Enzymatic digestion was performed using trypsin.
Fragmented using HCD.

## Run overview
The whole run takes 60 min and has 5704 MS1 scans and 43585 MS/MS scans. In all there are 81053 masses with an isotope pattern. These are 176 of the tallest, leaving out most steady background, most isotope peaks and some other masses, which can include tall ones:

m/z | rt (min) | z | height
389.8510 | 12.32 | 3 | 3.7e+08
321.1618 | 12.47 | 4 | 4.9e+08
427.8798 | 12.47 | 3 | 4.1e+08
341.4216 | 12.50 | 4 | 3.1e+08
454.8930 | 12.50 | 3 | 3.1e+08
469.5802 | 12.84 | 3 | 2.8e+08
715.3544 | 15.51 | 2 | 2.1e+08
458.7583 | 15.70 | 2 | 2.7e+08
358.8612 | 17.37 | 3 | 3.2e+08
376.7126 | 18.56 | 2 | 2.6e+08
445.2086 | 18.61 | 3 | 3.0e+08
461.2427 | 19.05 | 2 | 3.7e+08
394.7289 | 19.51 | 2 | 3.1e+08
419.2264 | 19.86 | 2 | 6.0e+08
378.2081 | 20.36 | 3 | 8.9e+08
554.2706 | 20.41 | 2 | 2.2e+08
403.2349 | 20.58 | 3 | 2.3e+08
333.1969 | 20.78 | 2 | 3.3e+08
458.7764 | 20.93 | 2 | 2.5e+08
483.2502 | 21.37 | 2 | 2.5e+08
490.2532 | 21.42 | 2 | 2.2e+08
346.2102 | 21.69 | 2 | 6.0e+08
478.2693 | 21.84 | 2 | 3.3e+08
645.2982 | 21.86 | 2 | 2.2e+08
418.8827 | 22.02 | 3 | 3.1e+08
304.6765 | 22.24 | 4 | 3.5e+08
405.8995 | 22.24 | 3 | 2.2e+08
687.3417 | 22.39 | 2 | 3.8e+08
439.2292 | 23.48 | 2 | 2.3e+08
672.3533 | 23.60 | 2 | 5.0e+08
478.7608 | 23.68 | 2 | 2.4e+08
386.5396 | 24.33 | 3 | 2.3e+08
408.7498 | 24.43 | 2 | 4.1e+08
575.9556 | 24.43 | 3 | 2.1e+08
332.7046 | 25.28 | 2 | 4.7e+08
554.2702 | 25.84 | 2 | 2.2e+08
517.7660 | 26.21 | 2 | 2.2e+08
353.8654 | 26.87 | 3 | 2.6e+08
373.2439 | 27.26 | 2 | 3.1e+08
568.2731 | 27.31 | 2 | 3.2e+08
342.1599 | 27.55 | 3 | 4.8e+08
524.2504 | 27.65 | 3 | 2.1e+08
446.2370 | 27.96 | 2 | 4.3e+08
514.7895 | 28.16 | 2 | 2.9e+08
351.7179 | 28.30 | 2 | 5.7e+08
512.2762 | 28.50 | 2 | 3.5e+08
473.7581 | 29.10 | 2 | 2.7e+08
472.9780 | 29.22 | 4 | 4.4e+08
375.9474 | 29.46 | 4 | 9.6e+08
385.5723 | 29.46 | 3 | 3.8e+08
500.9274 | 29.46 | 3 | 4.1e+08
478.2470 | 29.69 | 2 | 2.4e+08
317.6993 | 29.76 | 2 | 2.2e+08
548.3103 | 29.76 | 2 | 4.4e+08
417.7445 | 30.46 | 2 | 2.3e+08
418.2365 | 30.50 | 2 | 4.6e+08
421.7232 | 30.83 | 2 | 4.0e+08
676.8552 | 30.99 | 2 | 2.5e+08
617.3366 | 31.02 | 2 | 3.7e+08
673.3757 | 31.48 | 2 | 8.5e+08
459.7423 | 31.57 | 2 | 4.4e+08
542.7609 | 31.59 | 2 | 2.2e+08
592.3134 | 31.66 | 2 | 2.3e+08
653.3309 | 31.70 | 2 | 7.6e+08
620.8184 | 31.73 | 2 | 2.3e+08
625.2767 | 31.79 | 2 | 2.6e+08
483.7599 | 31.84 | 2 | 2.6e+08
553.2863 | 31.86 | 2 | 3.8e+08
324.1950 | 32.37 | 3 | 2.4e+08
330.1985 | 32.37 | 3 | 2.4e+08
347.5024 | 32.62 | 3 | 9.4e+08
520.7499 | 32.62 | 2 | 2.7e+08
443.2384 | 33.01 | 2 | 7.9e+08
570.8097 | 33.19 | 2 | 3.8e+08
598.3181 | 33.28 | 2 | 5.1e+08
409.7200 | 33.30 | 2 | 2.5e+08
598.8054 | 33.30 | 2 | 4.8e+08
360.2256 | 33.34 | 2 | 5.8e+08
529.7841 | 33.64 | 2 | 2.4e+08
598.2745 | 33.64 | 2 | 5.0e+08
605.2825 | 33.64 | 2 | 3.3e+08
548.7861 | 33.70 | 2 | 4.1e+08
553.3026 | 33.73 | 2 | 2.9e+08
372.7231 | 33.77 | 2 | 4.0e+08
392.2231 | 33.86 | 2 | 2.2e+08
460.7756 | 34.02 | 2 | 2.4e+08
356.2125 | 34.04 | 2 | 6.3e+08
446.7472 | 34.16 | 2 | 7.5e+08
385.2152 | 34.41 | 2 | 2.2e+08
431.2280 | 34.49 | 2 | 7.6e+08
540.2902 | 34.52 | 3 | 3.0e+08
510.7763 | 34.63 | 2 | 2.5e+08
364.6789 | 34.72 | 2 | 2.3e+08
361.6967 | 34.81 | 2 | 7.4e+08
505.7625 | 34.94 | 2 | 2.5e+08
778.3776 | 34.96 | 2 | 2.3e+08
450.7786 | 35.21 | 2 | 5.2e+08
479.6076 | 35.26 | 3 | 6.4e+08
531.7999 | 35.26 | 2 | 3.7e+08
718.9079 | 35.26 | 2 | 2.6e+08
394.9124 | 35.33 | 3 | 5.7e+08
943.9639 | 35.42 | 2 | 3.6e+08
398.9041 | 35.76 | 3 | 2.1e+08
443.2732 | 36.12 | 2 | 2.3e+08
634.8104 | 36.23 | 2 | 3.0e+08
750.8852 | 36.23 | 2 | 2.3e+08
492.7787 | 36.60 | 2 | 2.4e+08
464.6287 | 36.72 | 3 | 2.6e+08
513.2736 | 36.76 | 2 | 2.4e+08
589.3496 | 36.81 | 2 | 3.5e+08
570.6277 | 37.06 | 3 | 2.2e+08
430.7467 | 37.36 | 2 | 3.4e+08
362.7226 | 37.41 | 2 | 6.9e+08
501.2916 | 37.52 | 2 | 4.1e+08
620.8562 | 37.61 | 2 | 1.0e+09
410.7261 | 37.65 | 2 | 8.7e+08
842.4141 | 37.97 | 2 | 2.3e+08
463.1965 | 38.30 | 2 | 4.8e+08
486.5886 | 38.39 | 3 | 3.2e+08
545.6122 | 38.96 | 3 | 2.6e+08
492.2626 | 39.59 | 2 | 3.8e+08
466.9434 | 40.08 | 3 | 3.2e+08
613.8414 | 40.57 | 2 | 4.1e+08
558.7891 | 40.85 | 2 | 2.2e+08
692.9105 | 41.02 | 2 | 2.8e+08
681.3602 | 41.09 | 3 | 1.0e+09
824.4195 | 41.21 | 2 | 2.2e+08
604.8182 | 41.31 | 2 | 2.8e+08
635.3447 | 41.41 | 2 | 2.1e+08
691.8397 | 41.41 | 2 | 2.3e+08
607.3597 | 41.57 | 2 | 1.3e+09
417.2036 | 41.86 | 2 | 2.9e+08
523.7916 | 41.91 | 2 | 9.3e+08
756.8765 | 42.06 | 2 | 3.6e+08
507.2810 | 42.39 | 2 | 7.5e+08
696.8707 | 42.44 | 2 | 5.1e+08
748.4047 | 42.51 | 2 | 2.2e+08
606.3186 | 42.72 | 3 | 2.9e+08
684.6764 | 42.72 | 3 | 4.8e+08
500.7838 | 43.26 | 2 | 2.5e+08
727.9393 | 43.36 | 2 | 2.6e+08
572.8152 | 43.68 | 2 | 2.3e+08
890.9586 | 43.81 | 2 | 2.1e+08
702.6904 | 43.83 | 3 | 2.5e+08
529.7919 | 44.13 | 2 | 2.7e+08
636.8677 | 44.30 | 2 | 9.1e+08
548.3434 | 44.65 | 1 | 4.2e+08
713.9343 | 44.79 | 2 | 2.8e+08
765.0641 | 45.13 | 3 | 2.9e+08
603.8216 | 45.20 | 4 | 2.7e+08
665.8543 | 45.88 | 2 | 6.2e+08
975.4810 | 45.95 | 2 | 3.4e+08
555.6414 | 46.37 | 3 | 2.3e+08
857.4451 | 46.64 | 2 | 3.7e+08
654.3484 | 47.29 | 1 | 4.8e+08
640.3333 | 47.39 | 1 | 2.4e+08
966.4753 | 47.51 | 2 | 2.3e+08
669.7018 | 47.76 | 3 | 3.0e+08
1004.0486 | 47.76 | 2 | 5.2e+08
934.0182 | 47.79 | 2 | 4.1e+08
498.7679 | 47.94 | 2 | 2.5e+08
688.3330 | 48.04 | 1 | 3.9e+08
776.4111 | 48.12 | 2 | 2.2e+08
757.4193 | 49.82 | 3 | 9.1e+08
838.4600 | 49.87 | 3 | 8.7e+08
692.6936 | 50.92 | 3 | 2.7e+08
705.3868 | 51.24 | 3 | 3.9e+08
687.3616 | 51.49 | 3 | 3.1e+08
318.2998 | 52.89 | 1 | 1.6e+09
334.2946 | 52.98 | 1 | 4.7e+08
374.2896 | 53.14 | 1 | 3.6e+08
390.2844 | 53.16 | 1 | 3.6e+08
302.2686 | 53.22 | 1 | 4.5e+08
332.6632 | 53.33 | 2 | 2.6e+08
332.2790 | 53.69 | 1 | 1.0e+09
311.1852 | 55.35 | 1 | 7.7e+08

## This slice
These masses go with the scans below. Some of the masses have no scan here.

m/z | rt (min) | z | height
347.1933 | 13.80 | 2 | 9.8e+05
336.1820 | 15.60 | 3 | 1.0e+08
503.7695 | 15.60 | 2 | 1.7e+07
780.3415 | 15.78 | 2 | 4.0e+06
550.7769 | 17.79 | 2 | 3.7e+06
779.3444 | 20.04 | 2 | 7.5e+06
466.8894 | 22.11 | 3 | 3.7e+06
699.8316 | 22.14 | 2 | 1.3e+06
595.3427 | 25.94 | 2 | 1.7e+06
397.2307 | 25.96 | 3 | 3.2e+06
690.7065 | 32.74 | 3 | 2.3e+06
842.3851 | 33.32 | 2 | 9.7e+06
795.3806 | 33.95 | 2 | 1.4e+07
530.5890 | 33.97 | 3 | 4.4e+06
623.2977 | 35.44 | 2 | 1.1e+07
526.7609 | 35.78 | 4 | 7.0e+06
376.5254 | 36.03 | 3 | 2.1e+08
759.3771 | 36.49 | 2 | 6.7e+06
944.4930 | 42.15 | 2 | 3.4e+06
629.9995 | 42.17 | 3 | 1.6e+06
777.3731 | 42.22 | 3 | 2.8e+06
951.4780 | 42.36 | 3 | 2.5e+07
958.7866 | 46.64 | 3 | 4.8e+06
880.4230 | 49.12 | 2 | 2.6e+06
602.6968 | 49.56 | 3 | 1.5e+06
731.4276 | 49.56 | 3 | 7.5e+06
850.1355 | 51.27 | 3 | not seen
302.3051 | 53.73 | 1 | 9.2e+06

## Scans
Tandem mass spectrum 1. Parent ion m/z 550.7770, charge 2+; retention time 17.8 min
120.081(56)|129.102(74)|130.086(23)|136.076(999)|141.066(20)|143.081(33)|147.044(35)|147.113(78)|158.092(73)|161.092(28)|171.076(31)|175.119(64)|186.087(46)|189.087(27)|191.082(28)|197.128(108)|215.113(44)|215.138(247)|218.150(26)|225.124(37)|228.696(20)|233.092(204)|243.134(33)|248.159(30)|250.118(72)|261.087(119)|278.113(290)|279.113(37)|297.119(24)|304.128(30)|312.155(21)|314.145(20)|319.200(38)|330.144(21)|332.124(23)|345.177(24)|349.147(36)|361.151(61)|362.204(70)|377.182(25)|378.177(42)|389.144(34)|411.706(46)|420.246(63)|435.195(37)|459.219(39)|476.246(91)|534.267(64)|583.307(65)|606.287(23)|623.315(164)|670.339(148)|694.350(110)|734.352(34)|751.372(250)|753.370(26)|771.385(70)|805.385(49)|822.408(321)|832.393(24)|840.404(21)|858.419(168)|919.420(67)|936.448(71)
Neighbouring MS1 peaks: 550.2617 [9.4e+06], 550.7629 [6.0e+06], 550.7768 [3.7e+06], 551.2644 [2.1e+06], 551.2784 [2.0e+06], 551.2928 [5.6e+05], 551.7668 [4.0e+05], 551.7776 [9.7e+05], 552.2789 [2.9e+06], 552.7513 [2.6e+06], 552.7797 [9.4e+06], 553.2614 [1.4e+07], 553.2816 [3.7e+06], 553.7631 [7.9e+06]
Assignment: ELSTSYTTAK
Assignment confidence: secure, 99%
What each peak is:
147.113 y1
218.150 y2
319.200 y3
420.246 y4
583.307 y5
670.339 y6
771.385 y7
858.419 y8
243.134 b2
129.102 y1-H2O
130.086 y1-NH3
753.370 y7-H2O
840.404 y8-H2O
225.124 b2-H2O
312.155 b3-H2O
215.138 a2
161.092 int ST-CO
171.076 int ST-H2O
189.087 int ST
136.076 immonium Y

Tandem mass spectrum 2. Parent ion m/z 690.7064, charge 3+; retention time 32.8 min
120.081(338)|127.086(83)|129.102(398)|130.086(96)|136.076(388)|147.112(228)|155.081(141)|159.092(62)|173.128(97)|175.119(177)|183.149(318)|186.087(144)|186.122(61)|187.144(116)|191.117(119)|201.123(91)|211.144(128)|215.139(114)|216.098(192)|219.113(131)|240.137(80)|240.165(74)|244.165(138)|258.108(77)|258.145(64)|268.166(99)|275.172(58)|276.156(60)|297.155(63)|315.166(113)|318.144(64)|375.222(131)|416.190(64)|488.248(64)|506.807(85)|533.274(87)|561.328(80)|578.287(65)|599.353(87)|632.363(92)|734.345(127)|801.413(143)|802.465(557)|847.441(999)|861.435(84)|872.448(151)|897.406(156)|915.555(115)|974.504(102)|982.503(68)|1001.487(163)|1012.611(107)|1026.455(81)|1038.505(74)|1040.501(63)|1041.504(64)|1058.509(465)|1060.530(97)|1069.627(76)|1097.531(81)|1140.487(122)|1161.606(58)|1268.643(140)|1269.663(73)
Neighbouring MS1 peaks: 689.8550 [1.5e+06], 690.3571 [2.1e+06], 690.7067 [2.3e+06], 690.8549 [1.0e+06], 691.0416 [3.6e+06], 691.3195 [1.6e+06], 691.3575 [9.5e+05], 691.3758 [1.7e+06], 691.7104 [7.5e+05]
Assignment: KVTGNVSDAEGPIIGASVVEK
Assignment confidence: secure, 99%
What each peak is:
147.112 y1
276.156 y2
375.222 y3
561.328 y5
632.363 y6
802.465 y8
915.555 y9
1012.611 y10
506.807 y10++
1069.627 y11
599.353 b6
801.413 b8
872.448 b9
1001.487 b10
1058.509 b11
578.287 b12++
1268.643 b13
129.102 y1-H2O
130.086 y1-NH3
258.145 y2-H2O
211.144 b2-NH3
1040.501 b11-H2O
1041.504 b11-NH3
216.098 int GAS
258.108 int AEG
268.166 int GPI
315.166 int GASV

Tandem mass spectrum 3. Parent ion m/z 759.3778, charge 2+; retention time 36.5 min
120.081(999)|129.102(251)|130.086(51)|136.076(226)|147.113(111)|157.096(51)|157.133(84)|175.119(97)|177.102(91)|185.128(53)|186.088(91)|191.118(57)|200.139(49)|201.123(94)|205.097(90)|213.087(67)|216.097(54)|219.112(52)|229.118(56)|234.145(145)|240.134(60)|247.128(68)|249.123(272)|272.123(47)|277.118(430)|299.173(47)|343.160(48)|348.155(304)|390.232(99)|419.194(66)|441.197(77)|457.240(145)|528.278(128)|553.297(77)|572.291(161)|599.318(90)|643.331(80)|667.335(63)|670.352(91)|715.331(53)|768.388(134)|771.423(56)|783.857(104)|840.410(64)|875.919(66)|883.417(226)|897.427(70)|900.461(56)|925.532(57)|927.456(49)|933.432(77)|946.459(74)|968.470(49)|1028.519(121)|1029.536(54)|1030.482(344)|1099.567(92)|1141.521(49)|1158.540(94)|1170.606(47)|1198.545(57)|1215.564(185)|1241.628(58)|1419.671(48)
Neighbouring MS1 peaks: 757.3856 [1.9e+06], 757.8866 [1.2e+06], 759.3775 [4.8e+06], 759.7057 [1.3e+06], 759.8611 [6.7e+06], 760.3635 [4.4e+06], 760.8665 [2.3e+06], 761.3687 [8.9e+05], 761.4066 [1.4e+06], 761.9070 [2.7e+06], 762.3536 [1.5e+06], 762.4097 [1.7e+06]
Assignment: FEAAAGAEKAPDLDI
Assignment confidence: uncertain, 50%
Could also be: FEAAAGAEKAPDLDL (uncertain, 50%)
Leucine and isoleucine cannot be told apart here.
What each peak is, assuming the first:
247.128 y2
572.291 y5
643.331 y6
771.423 y7
900.461 y8
1028.519 y10
1099.567 y11
1170.606 y12
1241.628 y13
277.118 b2
348.155 b3
419.194 b4
946.459 b10
1158.540 b12
229.118 y2-H2O
1141.521 b12-NH3
249.123 a2
200.139 int KA
213.087 int PD
272.123 int EAA
343.160 int EAAA
441.197 int PDLD
120.081 immonium F

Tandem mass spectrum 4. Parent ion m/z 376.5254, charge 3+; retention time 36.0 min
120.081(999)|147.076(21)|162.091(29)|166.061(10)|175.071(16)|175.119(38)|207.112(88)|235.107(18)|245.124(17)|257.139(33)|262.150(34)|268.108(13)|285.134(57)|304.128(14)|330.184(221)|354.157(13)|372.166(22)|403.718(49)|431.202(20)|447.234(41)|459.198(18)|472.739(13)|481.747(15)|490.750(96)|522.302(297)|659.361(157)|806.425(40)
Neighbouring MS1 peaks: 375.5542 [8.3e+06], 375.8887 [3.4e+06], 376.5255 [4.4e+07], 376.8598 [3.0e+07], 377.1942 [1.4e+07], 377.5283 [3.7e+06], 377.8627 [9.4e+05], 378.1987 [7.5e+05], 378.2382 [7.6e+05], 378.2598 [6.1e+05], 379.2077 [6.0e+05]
Assignment: FSSFHFLSR
Assignment confidence: secure, 99%
What each peak is:
175.119 y1
262.150 y2
522.302 y4
659.361 y5
330.184 y5++
806.425 y6
403.718 y6++
447.234 y7++
490.750 y8++
235.107 b2
245.124 y2-NH3
481.747 y8-H2O++
304.128 b3-H2O
207.112 a2
147.076 int SS-CO
175.071 int SS
257.139 int FH-CO
285.134 int FH
354.157 int SFH-H2O
372.166 int SFH
459.198 int SSFH
120.081 immonium F

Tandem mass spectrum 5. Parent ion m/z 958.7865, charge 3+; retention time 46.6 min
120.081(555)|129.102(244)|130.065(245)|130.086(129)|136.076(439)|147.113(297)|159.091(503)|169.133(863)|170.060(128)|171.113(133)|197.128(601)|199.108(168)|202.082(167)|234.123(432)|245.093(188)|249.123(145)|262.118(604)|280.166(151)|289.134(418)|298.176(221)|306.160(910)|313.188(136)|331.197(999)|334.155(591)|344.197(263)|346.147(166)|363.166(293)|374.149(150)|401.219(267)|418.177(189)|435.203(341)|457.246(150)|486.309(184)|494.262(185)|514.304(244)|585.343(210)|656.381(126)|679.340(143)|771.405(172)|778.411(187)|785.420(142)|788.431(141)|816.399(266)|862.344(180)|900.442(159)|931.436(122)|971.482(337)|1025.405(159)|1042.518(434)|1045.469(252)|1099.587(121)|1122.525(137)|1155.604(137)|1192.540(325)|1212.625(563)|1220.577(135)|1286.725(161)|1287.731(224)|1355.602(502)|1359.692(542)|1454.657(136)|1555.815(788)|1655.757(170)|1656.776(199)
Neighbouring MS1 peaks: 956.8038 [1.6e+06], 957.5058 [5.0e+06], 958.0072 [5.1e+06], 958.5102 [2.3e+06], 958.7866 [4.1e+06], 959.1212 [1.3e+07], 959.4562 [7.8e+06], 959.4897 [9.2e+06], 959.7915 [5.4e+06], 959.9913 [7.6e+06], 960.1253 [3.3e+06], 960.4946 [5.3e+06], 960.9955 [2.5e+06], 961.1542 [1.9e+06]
Assignment: no confident match

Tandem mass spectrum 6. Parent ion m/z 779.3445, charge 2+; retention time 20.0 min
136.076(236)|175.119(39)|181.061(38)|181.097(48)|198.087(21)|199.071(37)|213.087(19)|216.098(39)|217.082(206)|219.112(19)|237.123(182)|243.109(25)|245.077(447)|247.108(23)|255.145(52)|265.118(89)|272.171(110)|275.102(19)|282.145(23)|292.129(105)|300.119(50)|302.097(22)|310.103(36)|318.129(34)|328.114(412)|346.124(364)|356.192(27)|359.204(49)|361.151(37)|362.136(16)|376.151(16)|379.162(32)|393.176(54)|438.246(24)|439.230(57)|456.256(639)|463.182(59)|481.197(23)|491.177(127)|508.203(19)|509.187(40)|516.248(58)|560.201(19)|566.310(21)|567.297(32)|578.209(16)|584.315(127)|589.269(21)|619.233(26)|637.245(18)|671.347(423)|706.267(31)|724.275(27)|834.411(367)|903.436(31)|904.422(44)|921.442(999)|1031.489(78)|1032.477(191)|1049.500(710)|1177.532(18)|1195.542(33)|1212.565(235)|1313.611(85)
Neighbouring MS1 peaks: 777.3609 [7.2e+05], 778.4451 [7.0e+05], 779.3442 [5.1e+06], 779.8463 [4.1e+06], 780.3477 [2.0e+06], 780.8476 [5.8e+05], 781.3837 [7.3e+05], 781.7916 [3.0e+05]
Assignment: DETYQSYSQPSPR
Assignment confidence: secure, 99%
What each peak is:
175.119 y1
272.171 y2
359.204 y3
456.256 y4
584.315 y5
671.347 y6
834.411 y7
921.442 y8
1049.500 y9
1212.565 y10
1313.611 y11
245.077 b2
346.124 b3
509.187 b4
637.245 b5
724.275 b6
255.145 y2-NH3
438.246 y4-H2O
439.230 y4-NH3
566.310 y5-H2O
903.436 y8-H2O
904.422 y8-NH3
1031.489 y9-H2O
1032.477 y9-NH3
516.248 y9-H2O++
1195.542 y10-NH3
328.114 b3-H2O
491.177 b4-H2O
619.233 b5-H2O
706.267 b6-H2O
217.082 a2
318.129 a3
198.087 int QS-H2O
216.098 int QS
237.123 int TY-CO
247.108 int TY-H2O
265.118 int TY
282.145 int PSP
292.129 int YQ
361.151 int YQS-H2O
379.162 int YQS
393.176 int TYQ
136.076 immonium Y

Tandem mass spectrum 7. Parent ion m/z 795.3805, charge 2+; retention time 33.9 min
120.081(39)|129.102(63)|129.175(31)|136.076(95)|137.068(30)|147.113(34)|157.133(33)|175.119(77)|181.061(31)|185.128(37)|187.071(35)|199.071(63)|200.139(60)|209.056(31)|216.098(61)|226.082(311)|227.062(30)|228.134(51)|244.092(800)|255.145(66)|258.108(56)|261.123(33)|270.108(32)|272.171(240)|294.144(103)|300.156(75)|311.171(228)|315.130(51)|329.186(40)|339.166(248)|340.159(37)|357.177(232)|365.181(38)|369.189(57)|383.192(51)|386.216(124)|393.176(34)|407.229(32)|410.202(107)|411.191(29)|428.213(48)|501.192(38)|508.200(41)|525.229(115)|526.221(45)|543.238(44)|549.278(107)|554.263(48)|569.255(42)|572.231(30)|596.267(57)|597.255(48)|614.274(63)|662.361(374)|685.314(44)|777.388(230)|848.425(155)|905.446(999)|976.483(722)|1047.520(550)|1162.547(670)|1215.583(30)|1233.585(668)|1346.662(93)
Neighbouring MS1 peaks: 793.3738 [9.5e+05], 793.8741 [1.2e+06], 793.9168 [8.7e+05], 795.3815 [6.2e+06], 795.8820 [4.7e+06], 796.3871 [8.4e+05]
Assignment: ENIADAAGADLYNPR
Assignment confidence: secure, 99%
What each peak is:
175.119 y1
272.171 y2
386.216 y3
549.278 y4
662.361 y5
777.388 y6
848.425 y7
905.446 y8
976.483 y9
1047.520 y10
1162.547 y11
1233.585 y12
1346.662 y13
244.092 b2
357.177 b3
428.213 b4
543.238 b5
614.274 b6
685.314 b7
255.145 y2-NH3
369.189 y3-NH3
1215.583 y12-H2O
226.082 b2-H2O
339.166 b3-H2O
410.202 b4-H2O
411.191 b4-NH3
525.229 b5-H2O
596.267 b6-H2O
597.255 b6-NH3
216.098 a2
157.133 int IA-CO
185.128 int IA
187.071 int AD
200.139 int NI-CO
228.134 int NI
258.108 int ADA
300.156 int IAD
315.130 int DAAG
136.076 immonium Y

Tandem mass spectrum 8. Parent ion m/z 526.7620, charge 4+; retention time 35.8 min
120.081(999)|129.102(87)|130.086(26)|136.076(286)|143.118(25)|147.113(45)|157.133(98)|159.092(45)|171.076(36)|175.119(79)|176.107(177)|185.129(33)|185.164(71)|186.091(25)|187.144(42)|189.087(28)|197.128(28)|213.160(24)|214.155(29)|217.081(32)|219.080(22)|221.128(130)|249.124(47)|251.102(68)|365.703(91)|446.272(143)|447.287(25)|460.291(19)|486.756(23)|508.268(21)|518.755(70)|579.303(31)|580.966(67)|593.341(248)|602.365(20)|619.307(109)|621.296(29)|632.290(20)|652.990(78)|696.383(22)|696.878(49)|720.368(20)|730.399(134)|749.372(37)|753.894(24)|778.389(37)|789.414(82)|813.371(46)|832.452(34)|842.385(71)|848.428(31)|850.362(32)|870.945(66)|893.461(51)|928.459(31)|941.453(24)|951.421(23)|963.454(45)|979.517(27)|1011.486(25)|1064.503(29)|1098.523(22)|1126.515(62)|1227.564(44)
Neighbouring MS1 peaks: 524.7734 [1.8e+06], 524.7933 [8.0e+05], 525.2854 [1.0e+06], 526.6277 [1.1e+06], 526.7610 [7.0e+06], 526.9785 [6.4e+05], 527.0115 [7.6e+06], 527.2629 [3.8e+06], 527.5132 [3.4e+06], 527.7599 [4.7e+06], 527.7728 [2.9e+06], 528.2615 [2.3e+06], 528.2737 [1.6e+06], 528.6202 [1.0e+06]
Assignment: FTDYADRTQIYHFGLTR
Assignment confidence: uncertain, 50%
Could also be: FTDYADRTQLYHFGITR (uncertain, 50%)
Leucine and isoleucine cannot be told apart here.
What each peak is, assuming the first:
175.119 y1
446.272 y4
593.341 y5
730.399 y6
365.703 y6++
893.461 y7
696.383 y11++
753.894 y12++
789.414 y13++
870.945 y14++
580.966 y14+++
928.459 y15++
619.307 y15+++
652.990 y16+++
249.124 b2
221.128 a2
189.087 int TD-CO
217.081 int TD
120.081 immonium F
136.076 immonium Y

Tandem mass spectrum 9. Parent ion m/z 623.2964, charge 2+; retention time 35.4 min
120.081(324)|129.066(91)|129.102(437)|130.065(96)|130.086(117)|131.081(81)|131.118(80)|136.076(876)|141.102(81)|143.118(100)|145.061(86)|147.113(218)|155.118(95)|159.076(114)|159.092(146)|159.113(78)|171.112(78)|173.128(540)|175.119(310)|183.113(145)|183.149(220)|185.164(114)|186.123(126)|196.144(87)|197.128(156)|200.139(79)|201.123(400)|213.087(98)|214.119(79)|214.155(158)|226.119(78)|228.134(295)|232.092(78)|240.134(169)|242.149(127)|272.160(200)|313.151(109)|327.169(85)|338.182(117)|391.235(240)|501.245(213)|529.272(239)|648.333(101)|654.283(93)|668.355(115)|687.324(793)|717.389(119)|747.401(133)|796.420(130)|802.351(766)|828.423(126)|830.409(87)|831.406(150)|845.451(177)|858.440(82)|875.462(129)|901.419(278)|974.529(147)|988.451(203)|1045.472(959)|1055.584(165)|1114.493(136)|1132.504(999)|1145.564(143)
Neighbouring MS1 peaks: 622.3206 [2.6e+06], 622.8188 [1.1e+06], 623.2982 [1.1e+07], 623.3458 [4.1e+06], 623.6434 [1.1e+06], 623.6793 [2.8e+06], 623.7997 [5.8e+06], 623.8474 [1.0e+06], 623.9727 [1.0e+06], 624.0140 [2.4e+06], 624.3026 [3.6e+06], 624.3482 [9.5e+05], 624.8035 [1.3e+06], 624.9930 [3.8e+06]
Assignment: LSGSVDWYYR
Assignment confidence: secure, 99%
What each peak is:
175.119 y1
338.182 y2
501.245 y3
687.324 y4
802.351 y5
901.419 y6
988.451 y7
1045.472 y8
1132.504 y9
201.123 b2
1114.493 y9-H2O
183.113 b2-H2O
240.134 b3-H2O
327.169 b4-H2O
173.128 a2
145.061 int SG
232.092 int SGS
136.076 immonium Y
159.092 immonium W

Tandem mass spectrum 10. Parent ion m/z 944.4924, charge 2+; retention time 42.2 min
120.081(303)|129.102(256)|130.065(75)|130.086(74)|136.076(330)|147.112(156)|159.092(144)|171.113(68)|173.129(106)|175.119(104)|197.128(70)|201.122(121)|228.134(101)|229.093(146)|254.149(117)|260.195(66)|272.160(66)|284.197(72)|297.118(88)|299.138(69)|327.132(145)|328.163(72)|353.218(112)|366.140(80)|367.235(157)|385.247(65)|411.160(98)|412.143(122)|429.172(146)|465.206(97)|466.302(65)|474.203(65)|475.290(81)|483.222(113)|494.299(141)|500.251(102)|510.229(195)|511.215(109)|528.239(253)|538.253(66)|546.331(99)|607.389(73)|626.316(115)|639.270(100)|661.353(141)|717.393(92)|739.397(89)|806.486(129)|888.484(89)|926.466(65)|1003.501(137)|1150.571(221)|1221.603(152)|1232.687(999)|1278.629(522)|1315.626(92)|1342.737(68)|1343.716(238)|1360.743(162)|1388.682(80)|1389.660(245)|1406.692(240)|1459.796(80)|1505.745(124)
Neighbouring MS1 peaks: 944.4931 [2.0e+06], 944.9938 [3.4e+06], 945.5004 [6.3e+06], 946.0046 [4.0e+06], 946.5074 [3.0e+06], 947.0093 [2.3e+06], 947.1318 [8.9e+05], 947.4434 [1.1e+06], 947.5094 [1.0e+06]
Assignment: EANNVQPSEIAQISFLK
Assignment confidence: secure, 99%
What each peak is:
147.112 y1
260.195 y2
494.299 y4
607.389 y5
806.486 y7
1232.687 y11
1360.743 y12
1459.796 y13
429.172 b4
528.239 b5
129.102 y1-H2O
130.086 y1-NH3
1342.737 y12-H2O
1343.716 y12-NH3
297.118 b3-H2O
411.160 b4-H2O
412.143 b4-NH3
510.229 b5-H2O
511.215 b5-NH3
639.270 b6-NH3
328.163 int NNV
626.316 int PSEIAQ
120.081 immonium F

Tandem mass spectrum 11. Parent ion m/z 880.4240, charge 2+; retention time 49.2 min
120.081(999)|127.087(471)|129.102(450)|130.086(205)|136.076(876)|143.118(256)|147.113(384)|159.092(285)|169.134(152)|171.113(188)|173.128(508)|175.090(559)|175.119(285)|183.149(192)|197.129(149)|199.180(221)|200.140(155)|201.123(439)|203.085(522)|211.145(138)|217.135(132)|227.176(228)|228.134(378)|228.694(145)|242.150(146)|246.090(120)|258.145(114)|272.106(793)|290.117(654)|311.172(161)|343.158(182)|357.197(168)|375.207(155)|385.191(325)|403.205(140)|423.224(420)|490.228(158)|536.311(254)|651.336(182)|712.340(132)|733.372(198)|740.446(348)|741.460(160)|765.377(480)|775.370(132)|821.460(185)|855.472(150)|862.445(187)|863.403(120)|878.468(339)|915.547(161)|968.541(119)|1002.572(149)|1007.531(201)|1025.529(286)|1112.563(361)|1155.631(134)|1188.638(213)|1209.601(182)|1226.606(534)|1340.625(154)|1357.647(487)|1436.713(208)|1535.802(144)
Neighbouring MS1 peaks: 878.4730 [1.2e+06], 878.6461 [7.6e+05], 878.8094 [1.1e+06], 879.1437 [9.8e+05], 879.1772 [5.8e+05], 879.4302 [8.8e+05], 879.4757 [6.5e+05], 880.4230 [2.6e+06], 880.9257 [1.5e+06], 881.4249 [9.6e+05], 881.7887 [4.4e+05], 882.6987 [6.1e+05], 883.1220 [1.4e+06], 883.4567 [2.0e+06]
Assignment: TMGIMNSFINDIFEK
Assignment confidence: secure, 99%
What each peak is:
147.113 y1
423.224 y3
536.311 y4
651.336 y5
765.377 y6
878.468 y7
1025.529 y8
1112.563 y9
1226.606 y10
1357.647 y11
290.117 b3
403.205 b4
129.102 y1-H2O
130.086 y1-NH3
258.145 y2-H2O
1340.625 y11-NH3
272.106 b3-H2O
385.191 b4-H2O
375.207 a4
143.118 int GI-CO
171.113 int GI
200.140 int IN-CO
228.134 int IN
246.090 int MN
490.228 int FIND
120.081 immonium F

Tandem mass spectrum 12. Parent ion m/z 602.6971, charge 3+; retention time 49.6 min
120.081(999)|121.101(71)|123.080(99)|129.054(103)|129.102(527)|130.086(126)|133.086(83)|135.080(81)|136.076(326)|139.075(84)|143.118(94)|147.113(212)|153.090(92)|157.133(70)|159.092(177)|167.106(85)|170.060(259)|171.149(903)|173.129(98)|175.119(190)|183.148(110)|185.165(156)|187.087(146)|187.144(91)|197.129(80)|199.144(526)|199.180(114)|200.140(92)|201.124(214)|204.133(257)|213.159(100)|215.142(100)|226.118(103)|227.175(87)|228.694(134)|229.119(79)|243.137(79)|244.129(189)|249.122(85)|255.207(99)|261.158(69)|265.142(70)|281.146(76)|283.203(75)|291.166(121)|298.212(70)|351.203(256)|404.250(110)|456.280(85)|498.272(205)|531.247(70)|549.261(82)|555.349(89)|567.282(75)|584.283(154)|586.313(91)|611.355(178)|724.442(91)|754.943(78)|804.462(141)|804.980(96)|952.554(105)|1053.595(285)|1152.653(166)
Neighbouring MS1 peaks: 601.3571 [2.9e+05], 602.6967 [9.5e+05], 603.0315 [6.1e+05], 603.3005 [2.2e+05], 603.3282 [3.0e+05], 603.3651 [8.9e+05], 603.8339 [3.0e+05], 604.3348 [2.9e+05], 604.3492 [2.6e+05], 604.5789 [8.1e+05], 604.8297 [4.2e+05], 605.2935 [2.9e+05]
Assignment: VVVLDKVTDLLLFFGK
Assignment confidence: secure, 99%
What each peak is:
147.113 y1
204.133 y2
351.203 y3
498.272 y4
611.355 y5
724.442 y6
952.554 y8
1053.595 y9
1152.653 y10
754.943 y13++
804.462 y14++
199.144 b2
298.212 b3
129.102 y1-H2O
130.086 y1-NH3
171.149 a2
173.129 int VT-CO
185.165 int VL-CO
199.180 int LL-CO
201.124 int VT
213.159 int VL
227.175 int LL
229.119 int LD
244.129 int DK
261.158 int LF
456.280 int VLDK
120.081 immonium F

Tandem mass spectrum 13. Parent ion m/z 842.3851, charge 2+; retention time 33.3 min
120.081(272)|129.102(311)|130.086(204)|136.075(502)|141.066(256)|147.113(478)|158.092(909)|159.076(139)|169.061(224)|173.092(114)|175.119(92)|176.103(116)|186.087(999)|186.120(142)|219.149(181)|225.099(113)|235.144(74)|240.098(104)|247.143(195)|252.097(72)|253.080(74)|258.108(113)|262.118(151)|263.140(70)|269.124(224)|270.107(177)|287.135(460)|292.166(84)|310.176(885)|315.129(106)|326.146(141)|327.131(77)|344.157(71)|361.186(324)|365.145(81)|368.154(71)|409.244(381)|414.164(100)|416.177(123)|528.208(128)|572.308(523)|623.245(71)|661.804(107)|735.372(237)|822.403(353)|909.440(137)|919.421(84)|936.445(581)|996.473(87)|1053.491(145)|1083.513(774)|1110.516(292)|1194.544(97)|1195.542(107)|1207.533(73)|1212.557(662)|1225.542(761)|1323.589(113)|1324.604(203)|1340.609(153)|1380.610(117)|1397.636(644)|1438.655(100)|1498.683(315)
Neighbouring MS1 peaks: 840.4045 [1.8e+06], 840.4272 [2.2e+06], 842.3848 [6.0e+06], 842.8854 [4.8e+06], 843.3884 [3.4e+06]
Assignment: NATGQEFNSYYVYK
Assignment confidence: secure, 99%
What each peak is:
147.113 y1
310.176 y2
409.244 y3
572.308 y4
735.372 y5
822.403 y6
936.445 y7
1083.513 y8
1212.557 y9
1340.609 y10
1397.636 y11
1498.683 y12
186.087 b2
287.135 b3
344.157 b4
129.102 y1-H2O
130.086 y1-NH3
292.166 y2-H2O
919.421 y7-NH3
1194.544 y9-H2O
1323.589 y10-NH3
661.804 y10-H2O++
1380.610 y11-NH3
169.061 b2-NH3
269.124 b3-H2O
270.107 b3-NH3
326.146 b4-H2O
327.131 b4-NH3
158.092 a2
141.066 int TG-H2O
159.076 int TG
173.092 int AT
235.144 int YV-CO
240.098 int QE-H2O
258.108 int QE
262.118 int FN
263.140 int YV
315.129 int GQE
365.145 int NSY
414.164 int SYY
416.177 int TGQE
528.208 int NSYY
120.081 immonium F
136.075 immonium Y
1195.542 y9-H2O M+1

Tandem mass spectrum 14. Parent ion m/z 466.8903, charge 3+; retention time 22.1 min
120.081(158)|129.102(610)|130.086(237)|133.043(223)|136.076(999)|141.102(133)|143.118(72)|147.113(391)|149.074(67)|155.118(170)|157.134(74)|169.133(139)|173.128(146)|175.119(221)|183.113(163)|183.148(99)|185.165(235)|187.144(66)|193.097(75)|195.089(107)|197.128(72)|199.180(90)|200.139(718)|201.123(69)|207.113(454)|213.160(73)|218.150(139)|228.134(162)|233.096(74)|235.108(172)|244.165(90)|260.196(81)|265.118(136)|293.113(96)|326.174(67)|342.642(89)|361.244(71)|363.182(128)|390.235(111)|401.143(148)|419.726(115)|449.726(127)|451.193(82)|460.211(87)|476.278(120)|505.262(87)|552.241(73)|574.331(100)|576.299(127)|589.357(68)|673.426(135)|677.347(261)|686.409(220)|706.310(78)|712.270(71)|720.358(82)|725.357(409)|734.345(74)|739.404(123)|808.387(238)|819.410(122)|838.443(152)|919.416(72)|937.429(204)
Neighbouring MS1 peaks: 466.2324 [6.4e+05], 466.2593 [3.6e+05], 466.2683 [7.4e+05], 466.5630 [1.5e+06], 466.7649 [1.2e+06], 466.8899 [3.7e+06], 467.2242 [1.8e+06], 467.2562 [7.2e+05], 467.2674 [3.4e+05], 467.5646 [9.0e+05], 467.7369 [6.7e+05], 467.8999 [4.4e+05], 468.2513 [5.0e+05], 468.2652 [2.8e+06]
Assignment: NIAYEMTADKDK
Assignment confidence: secure, 99%
What each peak is:
147.113 y1
390.235 y3
505.262 y4
576.299 y5
677.347 y6
808.387 y7
937.429 y8
228.134 b2
129.102 y1-H2O
130.086 y1-NH3
919.416 y8-H2O
460.211 y8-H2O++
200.139 a2
136.076 immonium Y

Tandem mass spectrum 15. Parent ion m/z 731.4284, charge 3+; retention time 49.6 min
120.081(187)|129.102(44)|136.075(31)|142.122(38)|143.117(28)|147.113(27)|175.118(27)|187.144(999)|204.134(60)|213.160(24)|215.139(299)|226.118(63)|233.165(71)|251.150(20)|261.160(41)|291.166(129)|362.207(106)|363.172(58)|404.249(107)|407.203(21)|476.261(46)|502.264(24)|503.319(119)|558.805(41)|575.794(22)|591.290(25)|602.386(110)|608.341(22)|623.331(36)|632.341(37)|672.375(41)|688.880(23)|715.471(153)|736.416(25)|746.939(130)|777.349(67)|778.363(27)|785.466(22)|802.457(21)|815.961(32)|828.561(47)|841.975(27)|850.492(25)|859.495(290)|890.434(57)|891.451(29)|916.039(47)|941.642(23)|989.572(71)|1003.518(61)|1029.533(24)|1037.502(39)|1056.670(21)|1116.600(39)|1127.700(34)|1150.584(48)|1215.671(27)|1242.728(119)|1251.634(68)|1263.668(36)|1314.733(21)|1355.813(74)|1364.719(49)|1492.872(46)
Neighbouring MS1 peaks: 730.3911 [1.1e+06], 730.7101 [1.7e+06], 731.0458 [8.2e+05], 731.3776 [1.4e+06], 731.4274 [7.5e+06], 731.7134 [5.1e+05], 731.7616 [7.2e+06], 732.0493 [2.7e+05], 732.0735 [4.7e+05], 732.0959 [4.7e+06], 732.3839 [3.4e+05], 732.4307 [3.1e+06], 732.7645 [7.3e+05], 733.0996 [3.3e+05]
Assignment: TIFLPQHIDADLILVVLSGK
Assignment confidence: secure, 99%
What each peak is:
147.113 y1
204.134 y2
291.166 y3
404.249 y4
503.319 y5
602.386 y6
715.471 y7
828.561 y8
941.642 y9
1056.670 y10
1127.700 y11
1242.728 y12
1355.813 y13
1492.872 y14
746.939 y14++
859.495 y16++
916.039 y17++
989.572 y18++
215.139 b2
362.207 b3
1251.634 b11
1364.719 b12
129.102 y1-H2O
802.457 y15-NH3++
850.492 y16-H2O++
187.144 a2
213.160 int LV
226.118 int PQ
233.165 int IF-CO
251.150 int HI
261.160 int IF
476.261 int LPQH
591.290 int PQHID
120.081 immonium F

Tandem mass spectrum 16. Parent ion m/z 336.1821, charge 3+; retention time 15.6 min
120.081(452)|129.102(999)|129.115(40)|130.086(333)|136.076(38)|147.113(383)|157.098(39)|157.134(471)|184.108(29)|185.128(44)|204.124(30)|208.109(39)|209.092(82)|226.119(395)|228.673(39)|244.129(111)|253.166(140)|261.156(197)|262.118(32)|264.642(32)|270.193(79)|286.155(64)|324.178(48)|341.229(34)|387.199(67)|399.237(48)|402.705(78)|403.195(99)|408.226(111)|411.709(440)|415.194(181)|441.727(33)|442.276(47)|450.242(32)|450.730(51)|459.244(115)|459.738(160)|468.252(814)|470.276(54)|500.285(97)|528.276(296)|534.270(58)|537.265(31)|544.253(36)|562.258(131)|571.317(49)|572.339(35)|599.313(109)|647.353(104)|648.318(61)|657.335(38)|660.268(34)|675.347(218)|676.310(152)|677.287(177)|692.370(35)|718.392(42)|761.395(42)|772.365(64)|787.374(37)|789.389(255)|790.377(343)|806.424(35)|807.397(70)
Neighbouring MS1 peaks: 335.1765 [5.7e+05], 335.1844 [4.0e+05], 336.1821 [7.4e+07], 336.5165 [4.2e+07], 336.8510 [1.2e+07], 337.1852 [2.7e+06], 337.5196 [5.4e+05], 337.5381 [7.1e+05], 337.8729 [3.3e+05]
Assignment: ALREEFNK
Assignment confidence: secure, 99%
What each peak is:
147.113 y1
261.156 y2
408.226 y3
537.265 y4
411.709 y6++
468.252 y7++
185.128 b2
341.229 b3
470.276 b4
599.313 b5
129.102 y1-H2O
130.086 y1-NH3
244.129 y2-NH3
402.705 y6-H2O++
403.195 y6-NH3++
459.244 y7-H2O++
459.738 y7-NH3++
157.134 a2
442.276 a4
571.317 a5
262.118 int FN
270.193 int LR
399.237 int LRE
415.194 int REE
528.276 int LREE
562.258 int REEF
120.081 immonium F
129.115 immonium R

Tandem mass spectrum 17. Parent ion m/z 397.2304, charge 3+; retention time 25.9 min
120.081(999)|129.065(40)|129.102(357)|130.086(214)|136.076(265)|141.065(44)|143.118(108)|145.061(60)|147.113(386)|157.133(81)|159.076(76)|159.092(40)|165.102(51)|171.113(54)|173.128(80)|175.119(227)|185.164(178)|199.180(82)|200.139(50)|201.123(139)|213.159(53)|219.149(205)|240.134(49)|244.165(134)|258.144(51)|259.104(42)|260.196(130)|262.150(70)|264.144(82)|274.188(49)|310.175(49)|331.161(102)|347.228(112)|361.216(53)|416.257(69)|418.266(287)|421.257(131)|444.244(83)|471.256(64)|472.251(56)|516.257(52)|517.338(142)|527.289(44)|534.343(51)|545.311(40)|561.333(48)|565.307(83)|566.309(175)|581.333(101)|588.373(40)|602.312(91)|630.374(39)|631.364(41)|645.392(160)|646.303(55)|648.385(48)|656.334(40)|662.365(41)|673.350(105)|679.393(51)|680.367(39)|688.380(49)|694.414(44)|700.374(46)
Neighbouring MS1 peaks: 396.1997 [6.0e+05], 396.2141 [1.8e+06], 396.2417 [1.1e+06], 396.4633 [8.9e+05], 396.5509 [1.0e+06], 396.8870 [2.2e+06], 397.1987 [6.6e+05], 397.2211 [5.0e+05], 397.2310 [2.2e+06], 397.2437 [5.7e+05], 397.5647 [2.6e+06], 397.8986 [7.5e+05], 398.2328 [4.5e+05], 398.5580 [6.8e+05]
Assignment: KSDLTGAVASIK
Assignment confidence: secure, 99%
What each peak is:
147.113 y1
260.196 y2
347.228 y3
418.266 y4
517.338 y5
588.373 y6
645.392 y7
331.161 b3
444.244 b4
602.312 b6
673.350 b7
129.102 y1-H2O
130.086 y1-NH3
201.123 y4-NH3++
421.257 y9-H2O++
264.144 b5-H2O++
240.134 int VAS-H2O
258.144 int VAS

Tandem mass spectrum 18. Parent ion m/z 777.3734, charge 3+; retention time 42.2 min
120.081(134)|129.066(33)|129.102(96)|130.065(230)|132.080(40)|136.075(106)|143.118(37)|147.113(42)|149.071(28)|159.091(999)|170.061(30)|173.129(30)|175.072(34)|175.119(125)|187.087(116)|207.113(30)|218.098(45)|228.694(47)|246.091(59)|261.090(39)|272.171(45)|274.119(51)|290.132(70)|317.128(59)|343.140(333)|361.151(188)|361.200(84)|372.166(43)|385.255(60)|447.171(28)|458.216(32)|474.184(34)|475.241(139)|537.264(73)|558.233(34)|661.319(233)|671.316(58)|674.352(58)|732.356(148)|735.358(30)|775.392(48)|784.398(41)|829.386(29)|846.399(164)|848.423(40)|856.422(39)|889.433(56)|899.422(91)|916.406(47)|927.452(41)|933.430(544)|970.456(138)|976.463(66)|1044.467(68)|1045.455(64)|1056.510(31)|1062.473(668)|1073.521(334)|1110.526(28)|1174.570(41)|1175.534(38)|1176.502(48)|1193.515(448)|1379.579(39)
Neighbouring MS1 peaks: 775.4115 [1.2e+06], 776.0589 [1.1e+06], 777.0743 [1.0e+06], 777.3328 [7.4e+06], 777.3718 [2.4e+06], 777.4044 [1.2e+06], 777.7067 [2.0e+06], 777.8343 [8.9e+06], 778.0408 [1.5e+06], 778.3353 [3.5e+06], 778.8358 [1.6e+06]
Assignment: SFHADLLDAWTPSNTSSDIPR
Assignment confidence: secure, 99%
What each peak is:
175.119 y1
272.171 y2
385.255 y3
674.352 y6
775.392 y7
889.433 y8
976.463 y9
1073.521 y10
537.264 y10++
1174.570 y11
372.166 b3
558.233 b5
671.316 b6
784.398 b7
899.422 b8
970.456 b9
207.113 a2
120.081 immonium F
159.091 immonium W

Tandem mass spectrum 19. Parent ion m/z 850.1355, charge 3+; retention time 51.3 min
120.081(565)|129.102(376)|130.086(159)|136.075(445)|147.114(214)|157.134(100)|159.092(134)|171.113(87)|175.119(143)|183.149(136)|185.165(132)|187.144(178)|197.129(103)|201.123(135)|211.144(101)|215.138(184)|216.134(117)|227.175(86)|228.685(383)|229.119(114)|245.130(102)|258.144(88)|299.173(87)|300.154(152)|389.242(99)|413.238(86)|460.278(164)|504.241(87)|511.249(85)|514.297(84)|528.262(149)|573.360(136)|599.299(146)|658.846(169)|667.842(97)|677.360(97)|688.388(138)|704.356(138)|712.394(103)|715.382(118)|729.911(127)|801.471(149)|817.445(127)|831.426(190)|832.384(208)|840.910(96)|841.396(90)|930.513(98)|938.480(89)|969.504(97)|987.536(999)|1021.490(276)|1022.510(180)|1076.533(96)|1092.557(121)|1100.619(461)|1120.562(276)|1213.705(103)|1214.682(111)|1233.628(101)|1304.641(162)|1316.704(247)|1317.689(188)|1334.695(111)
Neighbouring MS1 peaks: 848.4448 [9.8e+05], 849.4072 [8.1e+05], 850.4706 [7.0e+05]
Assignment: SKLNAYSQEVLTILGEIDLALEK with an M+1 precursor
Assignment confidence: secure, 99%
What each peak is:
147.114 y1
389.242 y3
460.278 y4
573.360 y5
688.388 y6
801.471 y7
930.513 y8
987.536 y9
1100.619 y10
1213.705 y11
216.134 b2
514.297 b5
677.360 b6
1021.490 b9
511.249 b9++
1120.562 b10
1334.695 b12
129.102 y1-H2O
130.086 y1-NH3
258.144 y2-H2O
658.846 b12-H2O++
715.382 b13-H2O++
171.113 int LG
187.144 int LT-CO
197.129 int LT-H2O
201.123 int EV-CO
215.138 int LT
227.175 int IL
229.119 int EV
299.173 int LNA
300.154 int LGE
413.238 int ILGE
136.075 immonium Y

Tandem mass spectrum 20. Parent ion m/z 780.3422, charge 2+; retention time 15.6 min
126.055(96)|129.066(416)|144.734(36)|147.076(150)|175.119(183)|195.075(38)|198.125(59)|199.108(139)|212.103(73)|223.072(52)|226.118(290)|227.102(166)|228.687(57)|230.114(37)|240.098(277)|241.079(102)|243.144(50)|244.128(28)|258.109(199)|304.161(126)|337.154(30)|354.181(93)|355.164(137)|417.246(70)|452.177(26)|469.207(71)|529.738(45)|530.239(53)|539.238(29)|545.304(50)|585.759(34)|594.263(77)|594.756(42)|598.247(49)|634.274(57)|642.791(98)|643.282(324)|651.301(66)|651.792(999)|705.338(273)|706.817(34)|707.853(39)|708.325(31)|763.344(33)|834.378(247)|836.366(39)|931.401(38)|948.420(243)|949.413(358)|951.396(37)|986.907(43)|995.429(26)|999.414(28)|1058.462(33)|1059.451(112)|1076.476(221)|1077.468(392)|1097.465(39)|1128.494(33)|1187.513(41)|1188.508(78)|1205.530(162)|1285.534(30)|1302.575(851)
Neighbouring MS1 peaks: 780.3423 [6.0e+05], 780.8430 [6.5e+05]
Assignment: EQPEQNEC[+57.0215]QLER
Assignment confidence: secure, 99%
What each peak is:
175.119 y1
304.161 y2
417.246 y3
545.304 y4
705.338 y5
834.378 y6
948.420 y7
1076.476 y8
1205.530 y9
1302.575 y10
651.792 y10++
258.109 b2
355.164 b3
931.401 y7-NH3
1058.462 y8-H2O
1059.451 y8-NH3
529.738 y8-H2O++
1187.513 y9-H2O
594.756 y9-NH3++
642.791 y10-H2O++
643.282 y10-NH3++
706.817 y11-H2O++
240.098 b2-H2O
241.079 b2-NH3
337.154 b3-H2O
230.114 a2
198.125 int QP-CO
199.108 int PE-CO
226.118 int QP
227.102 int PE
469.207 int PEQN
598.247 int PEQNE
530.239 y8-H2O++ M+1

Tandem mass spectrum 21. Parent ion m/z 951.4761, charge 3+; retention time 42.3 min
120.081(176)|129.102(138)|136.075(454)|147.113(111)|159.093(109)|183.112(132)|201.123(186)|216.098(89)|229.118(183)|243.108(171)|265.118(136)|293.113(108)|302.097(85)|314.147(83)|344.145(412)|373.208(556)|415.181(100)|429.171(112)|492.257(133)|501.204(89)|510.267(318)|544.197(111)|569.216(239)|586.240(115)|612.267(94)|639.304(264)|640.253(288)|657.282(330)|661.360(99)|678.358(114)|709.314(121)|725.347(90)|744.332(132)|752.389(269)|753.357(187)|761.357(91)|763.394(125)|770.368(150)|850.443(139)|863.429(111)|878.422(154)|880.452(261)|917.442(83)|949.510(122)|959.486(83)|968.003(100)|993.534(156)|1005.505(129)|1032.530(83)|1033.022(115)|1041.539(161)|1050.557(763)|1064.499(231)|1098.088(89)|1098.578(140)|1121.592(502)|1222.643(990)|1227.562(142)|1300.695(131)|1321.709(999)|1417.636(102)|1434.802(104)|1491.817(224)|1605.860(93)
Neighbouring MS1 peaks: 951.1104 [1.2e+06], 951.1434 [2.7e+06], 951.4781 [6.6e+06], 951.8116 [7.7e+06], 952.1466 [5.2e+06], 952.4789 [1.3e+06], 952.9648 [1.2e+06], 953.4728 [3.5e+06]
Assignment: LDDAGNALFNTNNGIVTAGLQIEHPEK with an M+1 precursor
Assignment confidence: secure, 99%
What each peak is:
147.113 y1
373.208 y3
510.267 y4
639.304 y5
752.389 y6
880.452 y7
993.534 y8
1050.557 y9
1121.592 y10
1222.643 y11
1321.709 y12
661.360 y12++
1434.802 y13
1491.817 y14
1605.860 y15
968.003 y18++
1041.539 y19++
229.118 b2
344.145 b3
415.181 b4
586.240 b6
657.282 b7
770.368 b8
917.442 b9
1417.636 b14
129.102 y1-H2O
492.257 y4-H2O
863.429 y7-NH3
959.486 y18-NH3++
1033.022 y19-NH3++
569.216 b6-NH3
640.253 b7-NH3
201.123 a2
216.098 int NT
243.108 int AGN
302.097 int DDA
314.147 int AGNA
120.081 immonium F

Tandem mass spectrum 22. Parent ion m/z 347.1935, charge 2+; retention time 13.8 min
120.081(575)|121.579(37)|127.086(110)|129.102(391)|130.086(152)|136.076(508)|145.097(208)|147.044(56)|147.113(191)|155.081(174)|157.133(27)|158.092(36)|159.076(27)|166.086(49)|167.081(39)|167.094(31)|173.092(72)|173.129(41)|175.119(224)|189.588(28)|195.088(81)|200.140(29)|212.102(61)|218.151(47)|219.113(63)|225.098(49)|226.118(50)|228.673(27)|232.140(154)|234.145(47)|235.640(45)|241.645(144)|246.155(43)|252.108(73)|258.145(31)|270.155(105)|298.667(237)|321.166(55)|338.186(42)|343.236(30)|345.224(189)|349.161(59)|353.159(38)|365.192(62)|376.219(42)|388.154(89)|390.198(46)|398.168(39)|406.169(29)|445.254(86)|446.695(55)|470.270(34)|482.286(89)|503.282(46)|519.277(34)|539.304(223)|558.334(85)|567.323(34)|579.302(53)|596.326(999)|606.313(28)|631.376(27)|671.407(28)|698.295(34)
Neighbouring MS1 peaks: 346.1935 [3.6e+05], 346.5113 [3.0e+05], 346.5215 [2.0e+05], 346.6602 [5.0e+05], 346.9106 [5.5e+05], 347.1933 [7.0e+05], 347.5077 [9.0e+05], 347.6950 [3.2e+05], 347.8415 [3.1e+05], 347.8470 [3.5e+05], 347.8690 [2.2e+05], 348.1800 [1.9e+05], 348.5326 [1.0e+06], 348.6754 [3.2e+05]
Assignment: PGGHLGR
Assignment confidence: secure, 99%
What each peak is:
175.119 y1
232.140 y2
345.224 y3
482.286 y4
241.645 y4++
539.304 y5
270.155 y5++
596.326 y6
298.667 y6++
155.081 b2
212.102 b3
349.161 b4
158.092 y1-NH3
579.302 y6-NH3
127.086 a2
321.166 a4
338.186 precursor-H2O++
167.094 int GH-CO
195.088 int GH
252.108 int GGH
365.192 int GGHL

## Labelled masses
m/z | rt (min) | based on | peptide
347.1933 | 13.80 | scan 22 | PGGHLGR
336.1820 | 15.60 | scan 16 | ALREEFNK
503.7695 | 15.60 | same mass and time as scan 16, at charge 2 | ALREEFNK
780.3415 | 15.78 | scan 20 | EQPEQNEC[+57.0215]QLER
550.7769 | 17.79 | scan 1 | ELSTSYTTAK
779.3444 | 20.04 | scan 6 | DETYQSYSQPSPR
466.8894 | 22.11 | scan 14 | NIAYEMTADKDK
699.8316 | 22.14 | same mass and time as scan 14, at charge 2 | NIAYEMTADKDK
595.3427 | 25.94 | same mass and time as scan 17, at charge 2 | KSDLTGAVASIK
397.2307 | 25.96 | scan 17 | KSDLTGAVASIK
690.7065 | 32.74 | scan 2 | KVTGNVSDAEGPIIGASVVEK
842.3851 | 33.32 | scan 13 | NATGQEFNSYYVYK
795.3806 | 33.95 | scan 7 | ENIADAAGADLYNPR
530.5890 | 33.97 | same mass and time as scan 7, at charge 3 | ENIADAAGADLYNPR
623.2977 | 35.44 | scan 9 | LSGSVDWYYR
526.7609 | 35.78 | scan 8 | FTDYADRTQIYHFGLTR (I or L uncertain)
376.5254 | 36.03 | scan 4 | FSSFHFLSR
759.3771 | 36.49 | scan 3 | FEAAAGAEKAPDLDI (I or L uncertain)
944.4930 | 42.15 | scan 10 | EANNVQPSEIAQISFLK
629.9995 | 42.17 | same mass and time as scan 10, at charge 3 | EANNVQPSEIAQISFLK
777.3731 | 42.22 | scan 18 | SFHADLLDAWTPSNTSSDIPR
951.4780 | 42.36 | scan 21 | LDDAGNALFNTNNGIVTAGLQIEHPEK with an M+1 precursor
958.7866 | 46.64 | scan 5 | unassigned
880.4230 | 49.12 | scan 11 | TMGIMNSFINDIFEK
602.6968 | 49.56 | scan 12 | VVVLDKVTDLLLFFGK
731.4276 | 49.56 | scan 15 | TIFLPQHIDADLILVVLSGK
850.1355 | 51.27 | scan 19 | SKLNAYSQEVLTILGEIDLALEK with an M+1 precursor
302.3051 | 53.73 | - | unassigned